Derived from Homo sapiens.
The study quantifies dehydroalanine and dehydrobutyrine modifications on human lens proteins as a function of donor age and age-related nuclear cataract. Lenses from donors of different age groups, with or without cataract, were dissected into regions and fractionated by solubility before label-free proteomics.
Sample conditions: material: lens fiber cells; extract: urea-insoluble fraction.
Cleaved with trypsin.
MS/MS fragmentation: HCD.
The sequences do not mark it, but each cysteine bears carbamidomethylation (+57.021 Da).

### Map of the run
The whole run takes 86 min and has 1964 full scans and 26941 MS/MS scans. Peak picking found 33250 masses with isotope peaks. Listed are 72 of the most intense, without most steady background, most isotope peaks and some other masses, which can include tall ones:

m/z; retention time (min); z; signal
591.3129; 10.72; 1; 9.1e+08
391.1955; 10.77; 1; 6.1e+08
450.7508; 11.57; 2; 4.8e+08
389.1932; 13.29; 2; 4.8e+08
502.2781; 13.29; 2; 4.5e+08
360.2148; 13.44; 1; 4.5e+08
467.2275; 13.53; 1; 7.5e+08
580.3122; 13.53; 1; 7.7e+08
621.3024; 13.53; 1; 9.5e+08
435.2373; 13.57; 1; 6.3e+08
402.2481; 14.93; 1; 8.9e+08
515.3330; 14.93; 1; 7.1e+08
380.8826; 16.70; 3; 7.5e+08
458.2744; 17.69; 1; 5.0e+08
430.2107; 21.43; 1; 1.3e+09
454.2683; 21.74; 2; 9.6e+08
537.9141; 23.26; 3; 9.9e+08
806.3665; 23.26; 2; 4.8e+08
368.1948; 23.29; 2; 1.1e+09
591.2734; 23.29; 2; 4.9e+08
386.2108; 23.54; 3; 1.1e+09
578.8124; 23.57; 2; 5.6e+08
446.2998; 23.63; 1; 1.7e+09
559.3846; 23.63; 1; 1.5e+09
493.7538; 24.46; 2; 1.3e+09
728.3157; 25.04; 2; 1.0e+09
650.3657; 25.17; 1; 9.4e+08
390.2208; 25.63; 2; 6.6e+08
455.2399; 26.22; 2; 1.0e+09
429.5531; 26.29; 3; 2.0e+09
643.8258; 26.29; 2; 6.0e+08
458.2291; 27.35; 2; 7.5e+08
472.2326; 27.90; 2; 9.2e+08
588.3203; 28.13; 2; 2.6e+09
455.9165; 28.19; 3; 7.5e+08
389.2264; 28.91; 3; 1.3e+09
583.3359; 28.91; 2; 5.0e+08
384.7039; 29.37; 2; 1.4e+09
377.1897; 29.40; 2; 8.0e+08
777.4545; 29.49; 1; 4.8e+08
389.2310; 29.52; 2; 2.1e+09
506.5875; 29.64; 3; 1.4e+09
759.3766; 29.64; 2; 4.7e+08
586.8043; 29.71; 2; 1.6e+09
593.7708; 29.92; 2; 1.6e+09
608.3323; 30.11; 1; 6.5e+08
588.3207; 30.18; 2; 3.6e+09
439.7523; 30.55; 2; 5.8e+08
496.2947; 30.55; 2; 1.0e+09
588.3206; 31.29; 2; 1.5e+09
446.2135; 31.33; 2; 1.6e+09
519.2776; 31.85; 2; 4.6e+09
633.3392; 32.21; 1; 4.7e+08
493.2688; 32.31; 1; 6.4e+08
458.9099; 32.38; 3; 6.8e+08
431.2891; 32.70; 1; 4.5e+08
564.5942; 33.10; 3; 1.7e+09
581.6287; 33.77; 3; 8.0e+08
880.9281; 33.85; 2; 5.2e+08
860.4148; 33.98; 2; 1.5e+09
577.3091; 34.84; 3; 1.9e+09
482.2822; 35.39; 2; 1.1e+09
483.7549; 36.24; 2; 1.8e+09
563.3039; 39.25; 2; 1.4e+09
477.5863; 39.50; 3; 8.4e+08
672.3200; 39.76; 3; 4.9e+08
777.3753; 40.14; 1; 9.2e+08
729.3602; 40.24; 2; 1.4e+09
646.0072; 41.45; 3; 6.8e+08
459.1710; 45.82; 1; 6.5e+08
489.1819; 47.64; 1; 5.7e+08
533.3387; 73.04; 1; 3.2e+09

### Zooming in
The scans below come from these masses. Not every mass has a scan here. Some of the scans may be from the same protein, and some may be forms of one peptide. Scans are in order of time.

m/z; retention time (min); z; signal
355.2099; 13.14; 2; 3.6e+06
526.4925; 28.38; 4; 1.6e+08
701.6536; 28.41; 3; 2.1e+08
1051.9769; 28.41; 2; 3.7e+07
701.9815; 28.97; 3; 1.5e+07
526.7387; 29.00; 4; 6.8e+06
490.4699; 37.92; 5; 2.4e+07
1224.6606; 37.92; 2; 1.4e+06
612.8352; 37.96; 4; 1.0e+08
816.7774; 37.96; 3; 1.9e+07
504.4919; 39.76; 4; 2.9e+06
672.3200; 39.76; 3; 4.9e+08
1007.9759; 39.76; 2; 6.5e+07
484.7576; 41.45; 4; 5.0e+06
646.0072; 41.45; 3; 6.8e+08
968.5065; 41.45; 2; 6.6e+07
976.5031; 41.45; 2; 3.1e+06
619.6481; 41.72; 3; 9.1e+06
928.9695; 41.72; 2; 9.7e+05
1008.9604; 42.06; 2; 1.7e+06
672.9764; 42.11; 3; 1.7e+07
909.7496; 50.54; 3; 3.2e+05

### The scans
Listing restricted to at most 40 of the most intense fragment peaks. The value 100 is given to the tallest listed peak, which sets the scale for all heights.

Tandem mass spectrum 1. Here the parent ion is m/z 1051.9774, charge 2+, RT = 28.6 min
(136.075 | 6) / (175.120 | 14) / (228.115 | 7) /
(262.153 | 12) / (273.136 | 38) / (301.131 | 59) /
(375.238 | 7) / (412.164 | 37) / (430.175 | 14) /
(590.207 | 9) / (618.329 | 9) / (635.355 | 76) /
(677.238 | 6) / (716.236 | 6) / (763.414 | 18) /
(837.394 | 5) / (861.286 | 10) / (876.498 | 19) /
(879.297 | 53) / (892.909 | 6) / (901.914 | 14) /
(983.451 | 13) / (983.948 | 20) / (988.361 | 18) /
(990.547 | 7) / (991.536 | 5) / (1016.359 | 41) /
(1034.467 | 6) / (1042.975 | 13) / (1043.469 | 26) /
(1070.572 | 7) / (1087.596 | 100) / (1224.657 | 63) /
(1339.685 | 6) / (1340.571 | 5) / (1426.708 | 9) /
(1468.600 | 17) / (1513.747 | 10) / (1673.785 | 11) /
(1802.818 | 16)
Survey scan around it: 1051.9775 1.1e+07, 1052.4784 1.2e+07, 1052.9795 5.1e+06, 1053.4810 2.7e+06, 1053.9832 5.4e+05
Fragment ions:
y1 +R 175.120
y2 +S 262.153
y3 +L 375.238
y5 +PY 635.355
y6 +Q 763.414
y7 +L 876.498
y8 +N 990.547
y9 +P 1087.596
y10 +H 1224.657
y11 +D 1339.685
y12 +S 1426.708
y13 +S 1513.747
y14 +C 1673.785
y14^2 837.394
y15 +E 1802.818
y15^2 901.914
y16^2 +Y 983.451
b2 +HY 301.131
b3 +E 430.175
b4 +C 590.207
b5 +S 677.238
b7 +SD 879.297
b8 +H 1016.359
b12 1468.600
y5-17 618.329
y9-17 1070.572
y15-18^2 892.909
b3-18 412.164
b7-18 861.286
a2 273.136
a8 988.361
precursor-18^2 1042.975
precursor-17^2 1043.469
immonium Y 136.075
y16^2 M+1 983.948
Peptide: HYECSSDHPNLQPYLSR
Chance of being right: 99%
Protein: Gamma-crystallin D (CRYGD, P07320)

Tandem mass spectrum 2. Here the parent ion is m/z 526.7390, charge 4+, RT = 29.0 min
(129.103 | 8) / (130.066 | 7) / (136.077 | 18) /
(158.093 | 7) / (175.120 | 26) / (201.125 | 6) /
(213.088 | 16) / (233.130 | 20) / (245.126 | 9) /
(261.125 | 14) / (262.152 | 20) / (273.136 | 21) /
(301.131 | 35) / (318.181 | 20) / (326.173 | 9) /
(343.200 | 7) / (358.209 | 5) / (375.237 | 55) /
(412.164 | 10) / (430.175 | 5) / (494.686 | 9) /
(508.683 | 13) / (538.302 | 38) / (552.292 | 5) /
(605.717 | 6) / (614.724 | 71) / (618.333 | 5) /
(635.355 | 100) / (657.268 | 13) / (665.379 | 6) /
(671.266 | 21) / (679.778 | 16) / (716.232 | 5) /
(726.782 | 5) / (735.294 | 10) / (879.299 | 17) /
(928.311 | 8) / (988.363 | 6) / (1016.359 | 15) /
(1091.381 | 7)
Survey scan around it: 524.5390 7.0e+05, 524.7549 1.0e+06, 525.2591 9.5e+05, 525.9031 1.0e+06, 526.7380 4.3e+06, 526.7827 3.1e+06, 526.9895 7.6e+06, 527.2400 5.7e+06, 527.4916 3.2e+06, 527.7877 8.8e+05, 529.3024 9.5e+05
Relative to scan 1, the neutral mass is about 0.99 Da heavier. Recurring here: scan 1's b2, b3, b7, b8, y1, y2, y3 and y5.
Fragment ions:
y1 +R 175.120
y2 +S 262.152
y3 +L 375.237
y4 +Y 538.302
y5 +P 635.355
y5^2 318.181
b2 +HY 301.131
b3 +E 430.175
b7 879.299
b8 +H 1016.359
b8^2 508.683
b10^2 +PN[+0.9840] 614.724
b11^2 +L 671.266
b12^2 +Q 735.294
y1-17 158.093
y2-17 245.126
y3-17 358.209
y5-17 618.333
b3-18 412.164
b10-18^2 605.717
b12-17^2 726.782
a2 273.136
a8 988.363
internal-LS 201.125
internal-PN[+0.9840] 213.088
internal-PY-28 233.130
internal-PY 261.125
internal-PN[+0.9840]L 326.173
immonium Y 136.077
Peptide: HYECSSDHPN[+0.9840]LQPYLSR
Chance of being right: 95%
Protein: Gamma-crystallin D (CRYGD, P07320)

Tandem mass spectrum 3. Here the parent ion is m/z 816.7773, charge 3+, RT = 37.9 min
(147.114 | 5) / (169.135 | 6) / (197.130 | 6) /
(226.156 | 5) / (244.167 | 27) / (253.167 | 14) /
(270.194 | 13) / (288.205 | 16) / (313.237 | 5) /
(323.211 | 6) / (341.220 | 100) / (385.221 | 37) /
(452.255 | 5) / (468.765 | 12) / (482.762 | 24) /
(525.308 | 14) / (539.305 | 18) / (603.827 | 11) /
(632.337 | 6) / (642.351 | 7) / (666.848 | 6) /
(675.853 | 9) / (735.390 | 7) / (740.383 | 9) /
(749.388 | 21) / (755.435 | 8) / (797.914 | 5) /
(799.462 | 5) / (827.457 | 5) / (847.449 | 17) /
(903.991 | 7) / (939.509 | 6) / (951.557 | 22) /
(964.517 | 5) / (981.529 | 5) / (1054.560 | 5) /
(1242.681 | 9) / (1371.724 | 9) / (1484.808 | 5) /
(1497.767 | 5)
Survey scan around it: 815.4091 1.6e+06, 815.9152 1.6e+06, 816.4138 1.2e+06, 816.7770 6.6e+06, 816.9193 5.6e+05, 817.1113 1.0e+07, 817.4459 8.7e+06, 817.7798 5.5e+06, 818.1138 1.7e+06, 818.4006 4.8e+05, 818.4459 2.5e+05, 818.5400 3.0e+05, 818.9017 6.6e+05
Fragment ions:
y1 +K 147.114
y2 +P 244.167
y3 +P 341.220
y6 +ATE 642.351
y7 +L 755.435
y9 +PV 951.557
y12 +GSF 1242.681
y13 +E 1371.724
y14 +L 1484.808
b2 +LR 270.194
b3 +D 385.221
b6 +KQW 827.457
b7 +H 964.517
b7^2 482.762
b8^2 +L 539.305
b9^2 +E 603.827
b10^2 +G 632.337
b11^2 +S 675.853
b12 +F 1497.767
b12^2 749.388
b13^2 +P 797.914
b14^2 +V 847.449
b15^2 +L 903.991
b16^2 +A 939.509
b18^2 +TE 1054.560
y2-18 226.156
y3-18 323.211
y4-18 452.255
b2-17 253.167
b11-18^2 666.848
b12-18^2 740.383
b17-17^2 981.529
a6 799.462
internal-PV-28 169.135
internal-PV 197.130
Peptide: LRDKQWHLEGSFPVLATEPPK
Chance of being right: 99%
Protein: Beta-crystallin B1 (CRYBB1, P53674)

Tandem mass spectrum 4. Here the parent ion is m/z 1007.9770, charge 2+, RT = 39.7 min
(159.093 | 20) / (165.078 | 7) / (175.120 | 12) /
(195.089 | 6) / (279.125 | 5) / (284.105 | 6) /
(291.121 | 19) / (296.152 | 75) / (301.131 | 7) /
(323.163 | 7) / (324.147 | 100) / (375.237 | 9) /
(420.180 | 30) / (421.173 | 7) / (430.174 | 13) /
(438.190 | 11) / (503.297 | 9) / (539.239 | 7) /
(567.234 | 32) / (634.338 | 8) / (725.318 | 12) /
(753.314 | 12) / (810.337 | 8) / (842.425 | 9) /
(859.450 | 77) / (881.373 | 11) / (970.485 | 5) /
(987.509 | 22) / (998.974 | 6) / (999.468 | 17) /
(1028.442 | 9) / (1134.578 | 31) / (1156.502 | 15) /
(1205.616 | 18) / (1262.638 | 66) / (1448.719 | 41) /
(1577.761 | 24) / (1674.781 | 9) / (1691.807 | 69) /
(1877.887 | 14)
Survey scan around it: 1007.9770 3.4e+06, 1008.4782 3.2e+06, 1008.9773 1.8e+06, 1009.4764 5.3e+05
Fragment ions:
y1 +R 175.120
y3 +SL 375.237
y4 +Q 503.297
y5 +M 634.338
y7 +PQ 859.450
y8 +Q 987.509
y9 +F 1134.578
y10 +A 1205.616
y11 +G 1262.638
y12 +W 1448.719
y13 +E 1577.761
y14 +N 1691.807
y15 +W 1877.887
b2 +HW 324.147
b3 +N 438.190
b4 +E 567.234
b5 +W 753.314
b6 +G 810.337
b7 +A 881.373
b8 +F 1028.442
b9 +Q 1156.502
y7-17 842.425
y8-17 970.485
y14-17 1674.781
b3-18 420.180
a2 296.152
a4 539.239
a5 725.318
precursor-18^2 998.974
precursor-17^2 999.468
internal-WN 301.131
internal-WNE 430.174
immonium W 159.093
Peptide: HWNEWGAFQPQMQSLR
Chance of being right: 99%
Protein: Beta-crystallin B1 (CRYBB1, P53674)

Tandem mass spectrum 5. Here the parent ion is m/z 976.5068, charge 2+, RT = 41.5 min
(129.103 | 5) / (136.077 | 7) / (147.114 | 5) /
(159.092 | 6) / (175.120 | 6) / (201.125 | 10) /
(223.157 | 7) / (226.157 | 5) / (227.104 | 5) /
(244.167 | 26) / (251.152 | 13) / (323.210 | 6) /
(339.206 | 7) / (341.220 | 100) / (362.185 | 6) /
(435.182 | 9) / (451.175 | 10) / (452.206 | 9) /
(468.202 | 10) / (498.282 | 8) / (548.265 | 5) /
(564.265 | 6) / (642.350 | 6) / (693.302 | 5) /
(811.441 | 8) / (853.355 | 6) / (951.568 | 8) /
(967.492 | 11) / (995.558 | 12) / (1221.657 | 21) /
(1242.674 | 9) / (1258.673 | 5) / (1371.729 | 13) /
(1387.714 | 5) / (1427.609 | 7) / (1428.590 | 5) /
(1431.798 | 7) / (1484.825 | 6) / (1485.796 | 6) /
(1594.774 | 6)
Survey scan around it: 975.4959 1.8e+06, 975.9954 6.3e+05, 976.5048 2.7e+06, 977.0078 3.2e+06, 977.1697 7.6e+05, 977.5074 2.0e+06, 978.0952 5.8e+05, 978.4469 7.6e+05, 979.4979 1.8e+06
Compared with scan 3, the neutral mass is about 496.31 Da lighter. Recurring here: that scan's y1, y2, y3, y6, y9, y12, y13 and y14. Shifted by that mass: that scan's b7 to 468.202 (b3 here).
Fragment ions:
y1 +K 147.114
y2 +P 244.167
y3 +P 341.220
y6 +ATE 642.350
y9 +PVL 951.568
y12 +GSF 1242.674
y13 +E 1371.729
y14 +L 1484.825
y15^2 +H 811.441
b3 +QW[+15.9949]H 468.202
y1-18 129.103
y2-18 226.157
y3-18 323.210
b3-17 451.175
b4-17 564.265
b5-17 693.302
b14-17 1594.774
precursor-18^2 967.492
internal-HL-28 223.157
internal-EP 227.104
internal-HL 251.152
immonium W 159.092
Peptide: QW[+15.9949]HLEGSFPVLATEPPK
Chance of being right: 70%
Protein: Beta-crystallin B1 (CRYBB1, P53674), if the peptide is right

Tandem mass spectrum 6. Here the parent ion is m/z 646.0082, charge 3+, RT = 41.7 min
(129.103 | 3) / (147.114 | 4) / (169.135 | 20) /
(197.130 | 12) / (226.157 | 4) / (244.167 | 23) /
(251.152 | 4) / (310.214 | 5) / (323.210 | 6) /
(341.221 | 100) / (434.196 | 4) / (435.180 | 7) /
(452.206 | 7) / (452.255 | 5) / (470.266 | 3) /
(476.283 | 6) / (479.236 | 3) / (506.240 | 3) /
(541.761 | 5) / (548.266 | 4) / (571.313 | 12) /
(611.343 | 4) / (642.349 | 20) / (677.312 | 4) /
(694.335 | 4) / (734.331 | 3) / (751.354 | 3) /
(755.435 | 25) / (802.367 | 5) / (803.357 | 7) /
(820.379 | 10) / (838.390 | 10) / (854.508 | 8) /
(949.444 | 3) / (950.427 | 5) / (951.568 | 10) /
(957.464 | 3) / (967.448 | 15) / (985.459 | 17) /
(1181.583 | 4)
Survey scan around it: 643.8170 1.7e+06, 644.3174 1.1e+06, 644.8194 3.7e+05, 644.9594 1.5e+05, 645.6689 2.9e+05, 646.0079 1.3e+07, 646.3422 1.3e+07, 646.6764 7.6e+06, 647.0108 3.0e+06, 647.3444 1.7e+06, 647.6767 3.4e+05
Against scan 3, this peptide measures about 512.31 Da lighter. The peaks in common include scan 3's y1, y2, y3, y6 and y7. Moved by the same mass, divided by the ion's charge: that scan's b7 to 452.206 (b3 here), b12 to 985.459 (b8 here), b13^2 to 541.761 (b9^2 here).
Fragment ions:
y1 +K 147.114
y2 +P 244.167
y3 +P 341.221
y4 +E 470.266
y5 +T 571.313
y6 +A 642.349
y7 +L 755.435
y8 +V 854.508
y9^2 +P 476.283
b3 +QWH 452.206
b5 +LE 694.335
b6 +G 751.354
b7 +S 838.390
b8 +F 985.459
b9^2 +P 541.761
b10 +V 1181.583
y1-18 129.103
y2-18 226.157
y3-18 323.210
y4-18 452.255
b3-18 434.196
b3-17 435.180
b4-17 548.266
b5-17 677.312
b6-17 734.331
b7-18 820.379
b8-18 967.448
a8 957.464
internal-PV-28 169.135
internal-PV 197.130
internal-HL 251.152
internal-PVL 310.214
internal-PVLATE 611.343
Peptide: QWHLEGSFPVLATEPPK
Chance of being right: 99%
Protein: Beta-crystallin B1 (CRYBB1, P53674)

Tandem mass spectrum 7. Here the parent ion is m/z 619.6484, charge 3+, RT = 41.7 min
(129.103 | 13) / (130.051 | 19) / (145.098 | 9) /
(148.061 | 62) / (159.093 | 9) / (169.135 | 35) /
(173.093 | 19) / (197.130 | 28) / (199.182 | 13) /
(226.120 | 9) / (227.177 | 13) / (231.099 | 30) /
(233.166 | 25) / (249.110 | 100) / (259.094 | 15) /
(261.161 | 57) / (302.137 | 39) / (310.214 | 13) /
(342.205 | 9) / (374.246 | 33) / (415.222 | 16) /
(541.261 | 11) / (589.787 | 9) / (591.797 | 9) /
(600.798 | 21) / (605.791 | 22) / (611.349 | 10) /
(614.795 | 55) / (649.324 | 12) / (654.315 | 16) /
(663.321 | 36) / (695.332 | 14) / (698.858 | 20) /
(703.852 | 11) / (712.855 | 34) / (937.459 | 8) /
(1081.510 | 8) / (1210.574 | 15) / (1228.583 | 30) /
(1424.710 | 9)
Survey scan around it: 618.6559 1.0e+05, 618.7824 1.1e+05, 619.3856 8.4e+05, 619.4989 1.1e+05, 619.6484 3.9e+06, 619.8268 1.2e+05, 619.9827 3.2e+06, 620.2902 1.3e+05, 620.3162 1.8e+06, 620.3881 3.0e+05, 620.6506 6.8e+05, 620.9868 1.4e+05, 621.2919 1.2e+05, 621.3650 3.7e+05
Fragment ions:
y1 +E 148.061
y2 +T 249.110
b5 695.332
b7 +LE 937.459
b9 +GS 1081.510
b9^2 541.261
b10 +F 1228.583
b10^2 614.795
b11^2 +P 663.321
b12 +V 1424.710
b12^2 712.855
y1-18 130.051
y2-18 231.099
y3-18 302.137
y4-18 415.222
y6-18 611.349
b2-18 226.120
b10-18 1210.574
b10-18^2 605.791
b11-18^2 654.315
b12-18^2 703.852
internal-AT-28 145.098
internal-PV-28 169.135
internal-AT 173.093
internal-PV 197.130
internal-PVL 310.214
immonium W 159.093
Peptide: DKQWHLEGSFPVLATE
Chance of being right: 99%
Protein: Beta-crystallin B1 (CRYBB1, P53674)

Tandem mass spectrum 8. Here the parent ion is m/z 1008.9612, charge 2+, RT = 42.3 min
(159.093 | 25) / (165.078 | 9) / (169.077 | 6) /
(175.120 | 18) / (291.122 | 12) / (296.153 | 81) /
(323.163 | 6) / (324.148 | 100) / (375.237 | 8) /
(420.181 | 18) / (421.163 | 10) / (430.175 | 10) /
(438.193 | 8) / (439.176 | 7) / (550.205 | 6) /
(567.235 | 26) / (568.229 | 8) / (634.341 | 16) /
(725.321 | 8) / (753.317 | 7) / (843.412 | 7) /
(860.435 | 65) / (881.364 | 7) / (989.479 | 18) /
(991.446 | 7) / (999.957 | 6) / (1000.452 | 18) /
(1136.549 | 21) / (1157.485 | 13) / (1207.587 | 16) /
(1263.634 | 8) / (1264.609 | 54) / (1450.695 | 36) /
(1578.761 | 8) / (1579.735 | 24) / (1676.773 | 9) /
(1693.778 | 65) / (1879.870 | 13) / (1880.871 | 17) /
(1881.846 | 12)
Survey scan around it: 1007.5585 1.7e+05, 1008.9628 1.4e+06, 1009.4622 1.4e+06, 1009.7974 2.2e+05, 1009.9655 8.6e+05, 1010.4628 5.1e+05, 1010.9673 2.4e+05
Relative to scan 4, the neutral mass is about 1.97 Da heavier. Shared peaks include scan 4's b2, b3, b4, b5, y1, y3 and y5. Shifted by that mass: that scan's y8 to 989.479, y9 to 1136.549, y10 to 1207.587, y11 to 1264.609, y12 to 1450.695.
Fragment ions:
y1 +R 175.120
y3 +SL 375.237
y5 +MQ 634.341
y7 +PQ[+0.9840] 860.435
y8 +Q[+0.9840] 989.479
y9 +F 1136.549
y10 +A 1207.587
y11 +G 1264.609
y12 +W 1450.695
y13 +E 1579.735
y14 +N 1693.778
y15 +W 1879.870
b2 +HW 324.148
b3 +N 438.193
b4 +E 567.235
b5 +W 753.317
b9 1157.485
y7-17 843.412
b3-18 420.181
b3-17 421.163
b4-17 550.205
a2 296.153
a5 725.321
precursor-18^2 999.957
precursor-17^2 1000.452
internal-WNE 430.175
immonium W 159.093
y15 M+1 1880.871
Peptide: HWNEWGAFQ[+0.9840]PQ[+0.9840]MQSLR
Chance of being right: 90%
Next best: HWNEWGAFQ[+0.9840]PQMQ[+0.9840]SLR [5%]
Protein: Beta-crystallin B1 (CRYBB1, P53674)

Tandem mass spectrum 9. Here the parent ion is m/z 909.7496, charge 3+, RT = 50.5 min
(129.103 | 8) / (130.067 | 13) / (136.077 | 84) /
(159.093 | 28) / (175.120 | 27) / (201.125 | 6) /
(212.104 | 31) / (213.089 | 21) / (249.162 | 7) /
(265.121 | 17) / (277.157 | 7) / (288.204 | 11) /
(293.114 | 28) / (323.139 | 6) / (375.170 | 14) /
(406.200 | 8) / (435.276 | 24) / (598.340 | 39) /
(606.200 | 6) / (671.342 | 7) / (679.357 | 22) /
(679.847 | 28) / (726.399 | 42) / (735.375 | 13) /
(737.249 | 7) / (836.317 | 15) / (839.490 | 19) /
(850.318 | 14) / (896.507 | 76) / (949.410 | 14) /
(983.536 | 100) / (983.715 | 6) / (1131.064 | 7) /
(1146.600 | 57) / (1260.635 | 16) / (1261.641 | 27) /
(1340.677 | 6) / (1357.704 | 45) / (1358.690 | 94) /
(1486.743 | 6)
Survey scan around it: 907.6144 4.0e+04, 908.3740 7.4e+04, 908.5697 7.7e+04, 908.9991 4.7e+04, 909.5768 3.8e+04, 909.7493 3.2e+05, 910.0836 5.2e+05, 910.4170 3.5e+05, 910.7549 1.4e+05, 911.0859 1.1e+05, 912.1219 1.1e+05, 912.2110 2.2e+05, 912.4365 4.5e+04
Fragment ions:
y1 +R 175.120
y2 +L 288.204
y3 +F 435.276
y4 +Y 598.340
y5 +Q 726.399
y6 +L 839.490
y7 +G 896.507
y8 +S 983.536
y9 +Y 1146.600
y10 +N[+0.9840] 1261.641
y11 +P 1358.690
y11^2 679.847
y12 +Q 1486.743
b7 836.317
b8 +L 949.410
y11-18 1340.677
y11-17^2 671.342
y12-17^2 735.375
internal-PN[+0.9840] 213.089
internal-LY-28 249.162
internal-YE-28 265.121
internal-LY 277.157
internal-YE 293.114
internal-LYE 406.200
immonium Y 136.077
immonium W 159.093
Peptide: VDSGCWMLYEQPN[+0.9840]YSGLQYFLR
Chance of being right: 70%
Next best: VDSGCWMLYEQ[+0.9840]PNYSGLQYFLR [30%]
Protein: Gamma-crystallin D (CRYGD, P07320)

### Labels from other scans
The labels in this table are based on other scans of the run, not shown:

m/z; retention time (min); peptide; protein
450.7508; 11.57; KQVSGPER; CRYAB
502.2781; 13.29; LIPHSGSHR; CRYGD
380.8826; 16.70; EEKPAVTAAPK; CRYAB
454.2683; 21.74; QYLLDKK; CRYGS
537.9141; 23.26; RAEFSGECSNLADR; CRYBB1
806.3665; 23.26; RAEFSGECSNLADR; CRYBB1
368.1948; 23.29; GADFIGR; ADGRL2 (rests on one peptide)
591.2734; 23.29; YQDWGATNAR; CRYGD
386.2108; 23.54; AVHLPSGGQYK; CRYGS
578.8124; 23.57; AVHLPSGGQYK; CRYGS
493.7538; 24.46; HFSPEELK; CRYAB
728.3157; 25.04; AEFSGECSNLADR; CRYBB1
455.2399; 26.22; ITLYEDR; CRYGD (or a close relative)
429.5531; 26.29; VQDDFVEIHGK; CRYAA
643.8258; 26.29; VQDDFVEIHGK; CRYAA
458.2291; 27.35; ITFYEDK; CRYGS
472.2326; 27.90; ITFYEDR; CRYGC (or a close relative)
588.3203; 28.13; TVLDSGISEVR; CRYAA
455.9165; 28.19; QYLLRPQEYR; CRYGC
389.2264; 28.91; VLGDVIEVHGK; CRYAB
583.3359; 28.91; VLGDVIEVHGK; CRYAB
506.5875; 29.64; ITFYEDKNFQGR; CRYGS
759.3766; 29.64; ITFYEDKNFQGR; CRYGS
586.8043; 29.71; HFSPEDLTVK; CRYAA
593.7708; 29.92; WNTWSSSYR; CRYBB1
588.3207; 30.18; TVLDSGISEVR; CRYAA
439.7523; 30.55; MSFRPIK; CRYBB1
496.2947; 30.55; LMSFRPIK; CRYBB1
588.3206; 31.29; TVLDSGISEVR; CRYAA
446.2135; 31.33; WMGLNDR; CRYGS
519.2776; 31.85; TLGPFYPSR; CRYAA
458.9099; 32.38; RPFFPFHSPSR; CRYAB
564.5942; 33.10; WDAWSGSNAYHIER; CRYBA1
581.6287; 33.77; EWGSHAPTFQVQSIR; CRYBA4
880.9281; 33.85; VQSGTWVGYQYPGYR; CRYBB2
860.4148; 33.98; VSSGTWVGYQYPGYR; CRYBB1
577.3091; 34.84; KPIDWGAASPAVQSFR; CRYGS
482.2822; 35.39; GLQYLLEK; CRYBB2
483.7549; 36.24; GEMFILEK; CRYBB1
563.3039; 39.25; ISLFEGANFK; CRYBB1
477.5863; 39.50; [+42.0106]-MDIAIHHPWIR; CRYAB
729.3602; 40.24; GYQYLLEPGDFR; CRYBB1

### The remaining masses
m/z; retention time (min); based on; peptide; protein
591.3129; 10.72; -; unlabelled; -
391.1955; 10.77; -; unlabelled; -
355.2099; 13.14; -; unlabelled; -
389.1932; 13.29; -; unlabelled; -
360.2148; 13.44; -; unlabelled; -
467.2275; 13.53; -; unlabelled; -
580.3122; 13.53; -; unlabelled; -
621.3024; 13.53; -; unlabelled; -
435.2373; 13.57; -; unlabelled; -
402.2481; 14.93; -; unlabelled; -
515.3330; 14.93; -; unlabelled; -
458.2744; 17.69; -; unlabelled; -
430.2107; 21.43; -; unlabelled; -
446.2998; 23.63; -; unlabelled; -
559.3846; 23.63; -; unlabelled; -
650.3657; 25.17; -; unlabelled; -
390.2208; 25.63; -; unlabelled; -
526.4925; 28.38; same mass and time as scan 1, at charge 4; HYECSSDHPNLQPYLSR; CRYGD
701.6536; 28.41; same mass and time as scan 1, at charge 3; HYECSSDHPNLQPYLSR; CRYGD
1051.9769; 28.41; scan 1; HYECSSDHPNLQPYLSR; CRYGD
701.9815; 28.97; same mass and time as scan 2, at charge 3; HYECSSDHPN[+0.9840]LQPYLSR; CRYGD
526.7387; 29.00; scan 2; HYECSSDHPN[+0.9840]LQPYLSR; CRYGD
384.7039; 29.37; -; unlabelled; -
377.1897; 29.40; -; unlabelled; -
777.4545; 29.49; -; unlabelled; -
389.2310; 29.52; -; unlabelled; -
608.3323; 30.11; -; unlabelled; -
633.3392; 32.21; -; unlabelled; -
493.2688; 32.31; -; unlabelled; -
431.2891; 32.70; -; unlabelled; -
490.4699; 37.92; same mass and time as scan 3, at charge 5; LRDKQWHLEGSFPVLATEPPK; CRYBB1
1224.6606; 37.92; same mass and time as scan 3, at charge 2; LRDKQWHLEGSFPVLATEPPK; CRYBB1
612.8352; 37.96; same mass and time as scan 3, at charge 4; LRDKQWHLEGSFPVLATEPPK; CRYBB1
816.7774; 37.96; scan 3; LRDKQWHLEGSFPVLATEPPK; CRYBB1
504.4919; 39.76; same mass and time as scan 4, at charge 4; HWNEWGAFQPQMQSLR; CRYBB1
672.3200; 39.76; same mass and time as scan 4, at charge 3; HWNEWGAFQPQMQSLR; CRYBB1
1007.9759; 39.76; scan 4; HWNEWGAFQPQMQSLR; CRYBB1
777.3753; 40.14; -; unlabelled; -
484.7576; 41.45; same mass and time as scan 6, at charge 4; QWHLEGSFPVLATEPPK; CRYBB1
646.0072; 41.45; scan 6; QWHLEGSFPVLATEPPK; CRYBB1
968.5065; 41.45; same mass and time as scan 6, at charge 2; QWHLEGSFPVLATEPPK; CRYBB1
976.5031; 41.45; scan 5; QW[+15.9949]HLEGSFPVLATEPPK (uncertain); CRYBB1, if the peptide is right
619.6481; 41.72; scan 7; DKQWHLEGSFPVLATE; CRYBB1
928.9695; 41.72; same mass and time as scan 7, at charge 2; DKQWHLEGSFPVLATE; CRYBB1
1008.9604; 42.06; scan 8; HWNEWGAFQ[+0.9840]PQ[+0.9840]MQSLR (site uncertain); CRYBB1
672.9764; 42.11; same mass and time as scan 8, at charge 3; HWNEWGAFQ[+0.9840]PQ[+0.9840]MQSLR (site uncertain); CRYBB1
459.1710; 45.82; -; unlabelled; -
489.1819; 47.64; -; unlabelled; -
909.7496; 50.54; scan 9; VDSGCWMLYEQPN[+0.9840]YSGLQYFLR (site uncertain); CRYGD
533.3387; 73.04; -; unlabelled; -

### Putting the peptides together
- Scans 1, 2 and 9: 2 peptides of Gamma-crystallin D (CRYGD, P07320). These scans cover residues 16-32 and 38-59 of its 174 residues.
- Scans 3, 4, 6, 7 and 8: 4 peptides of Beta-crystallin B1 (CRYBB1, P53674). These scans cover residues 215-230 and 232-252 of its 252 residues. Scan 5 may belong here too.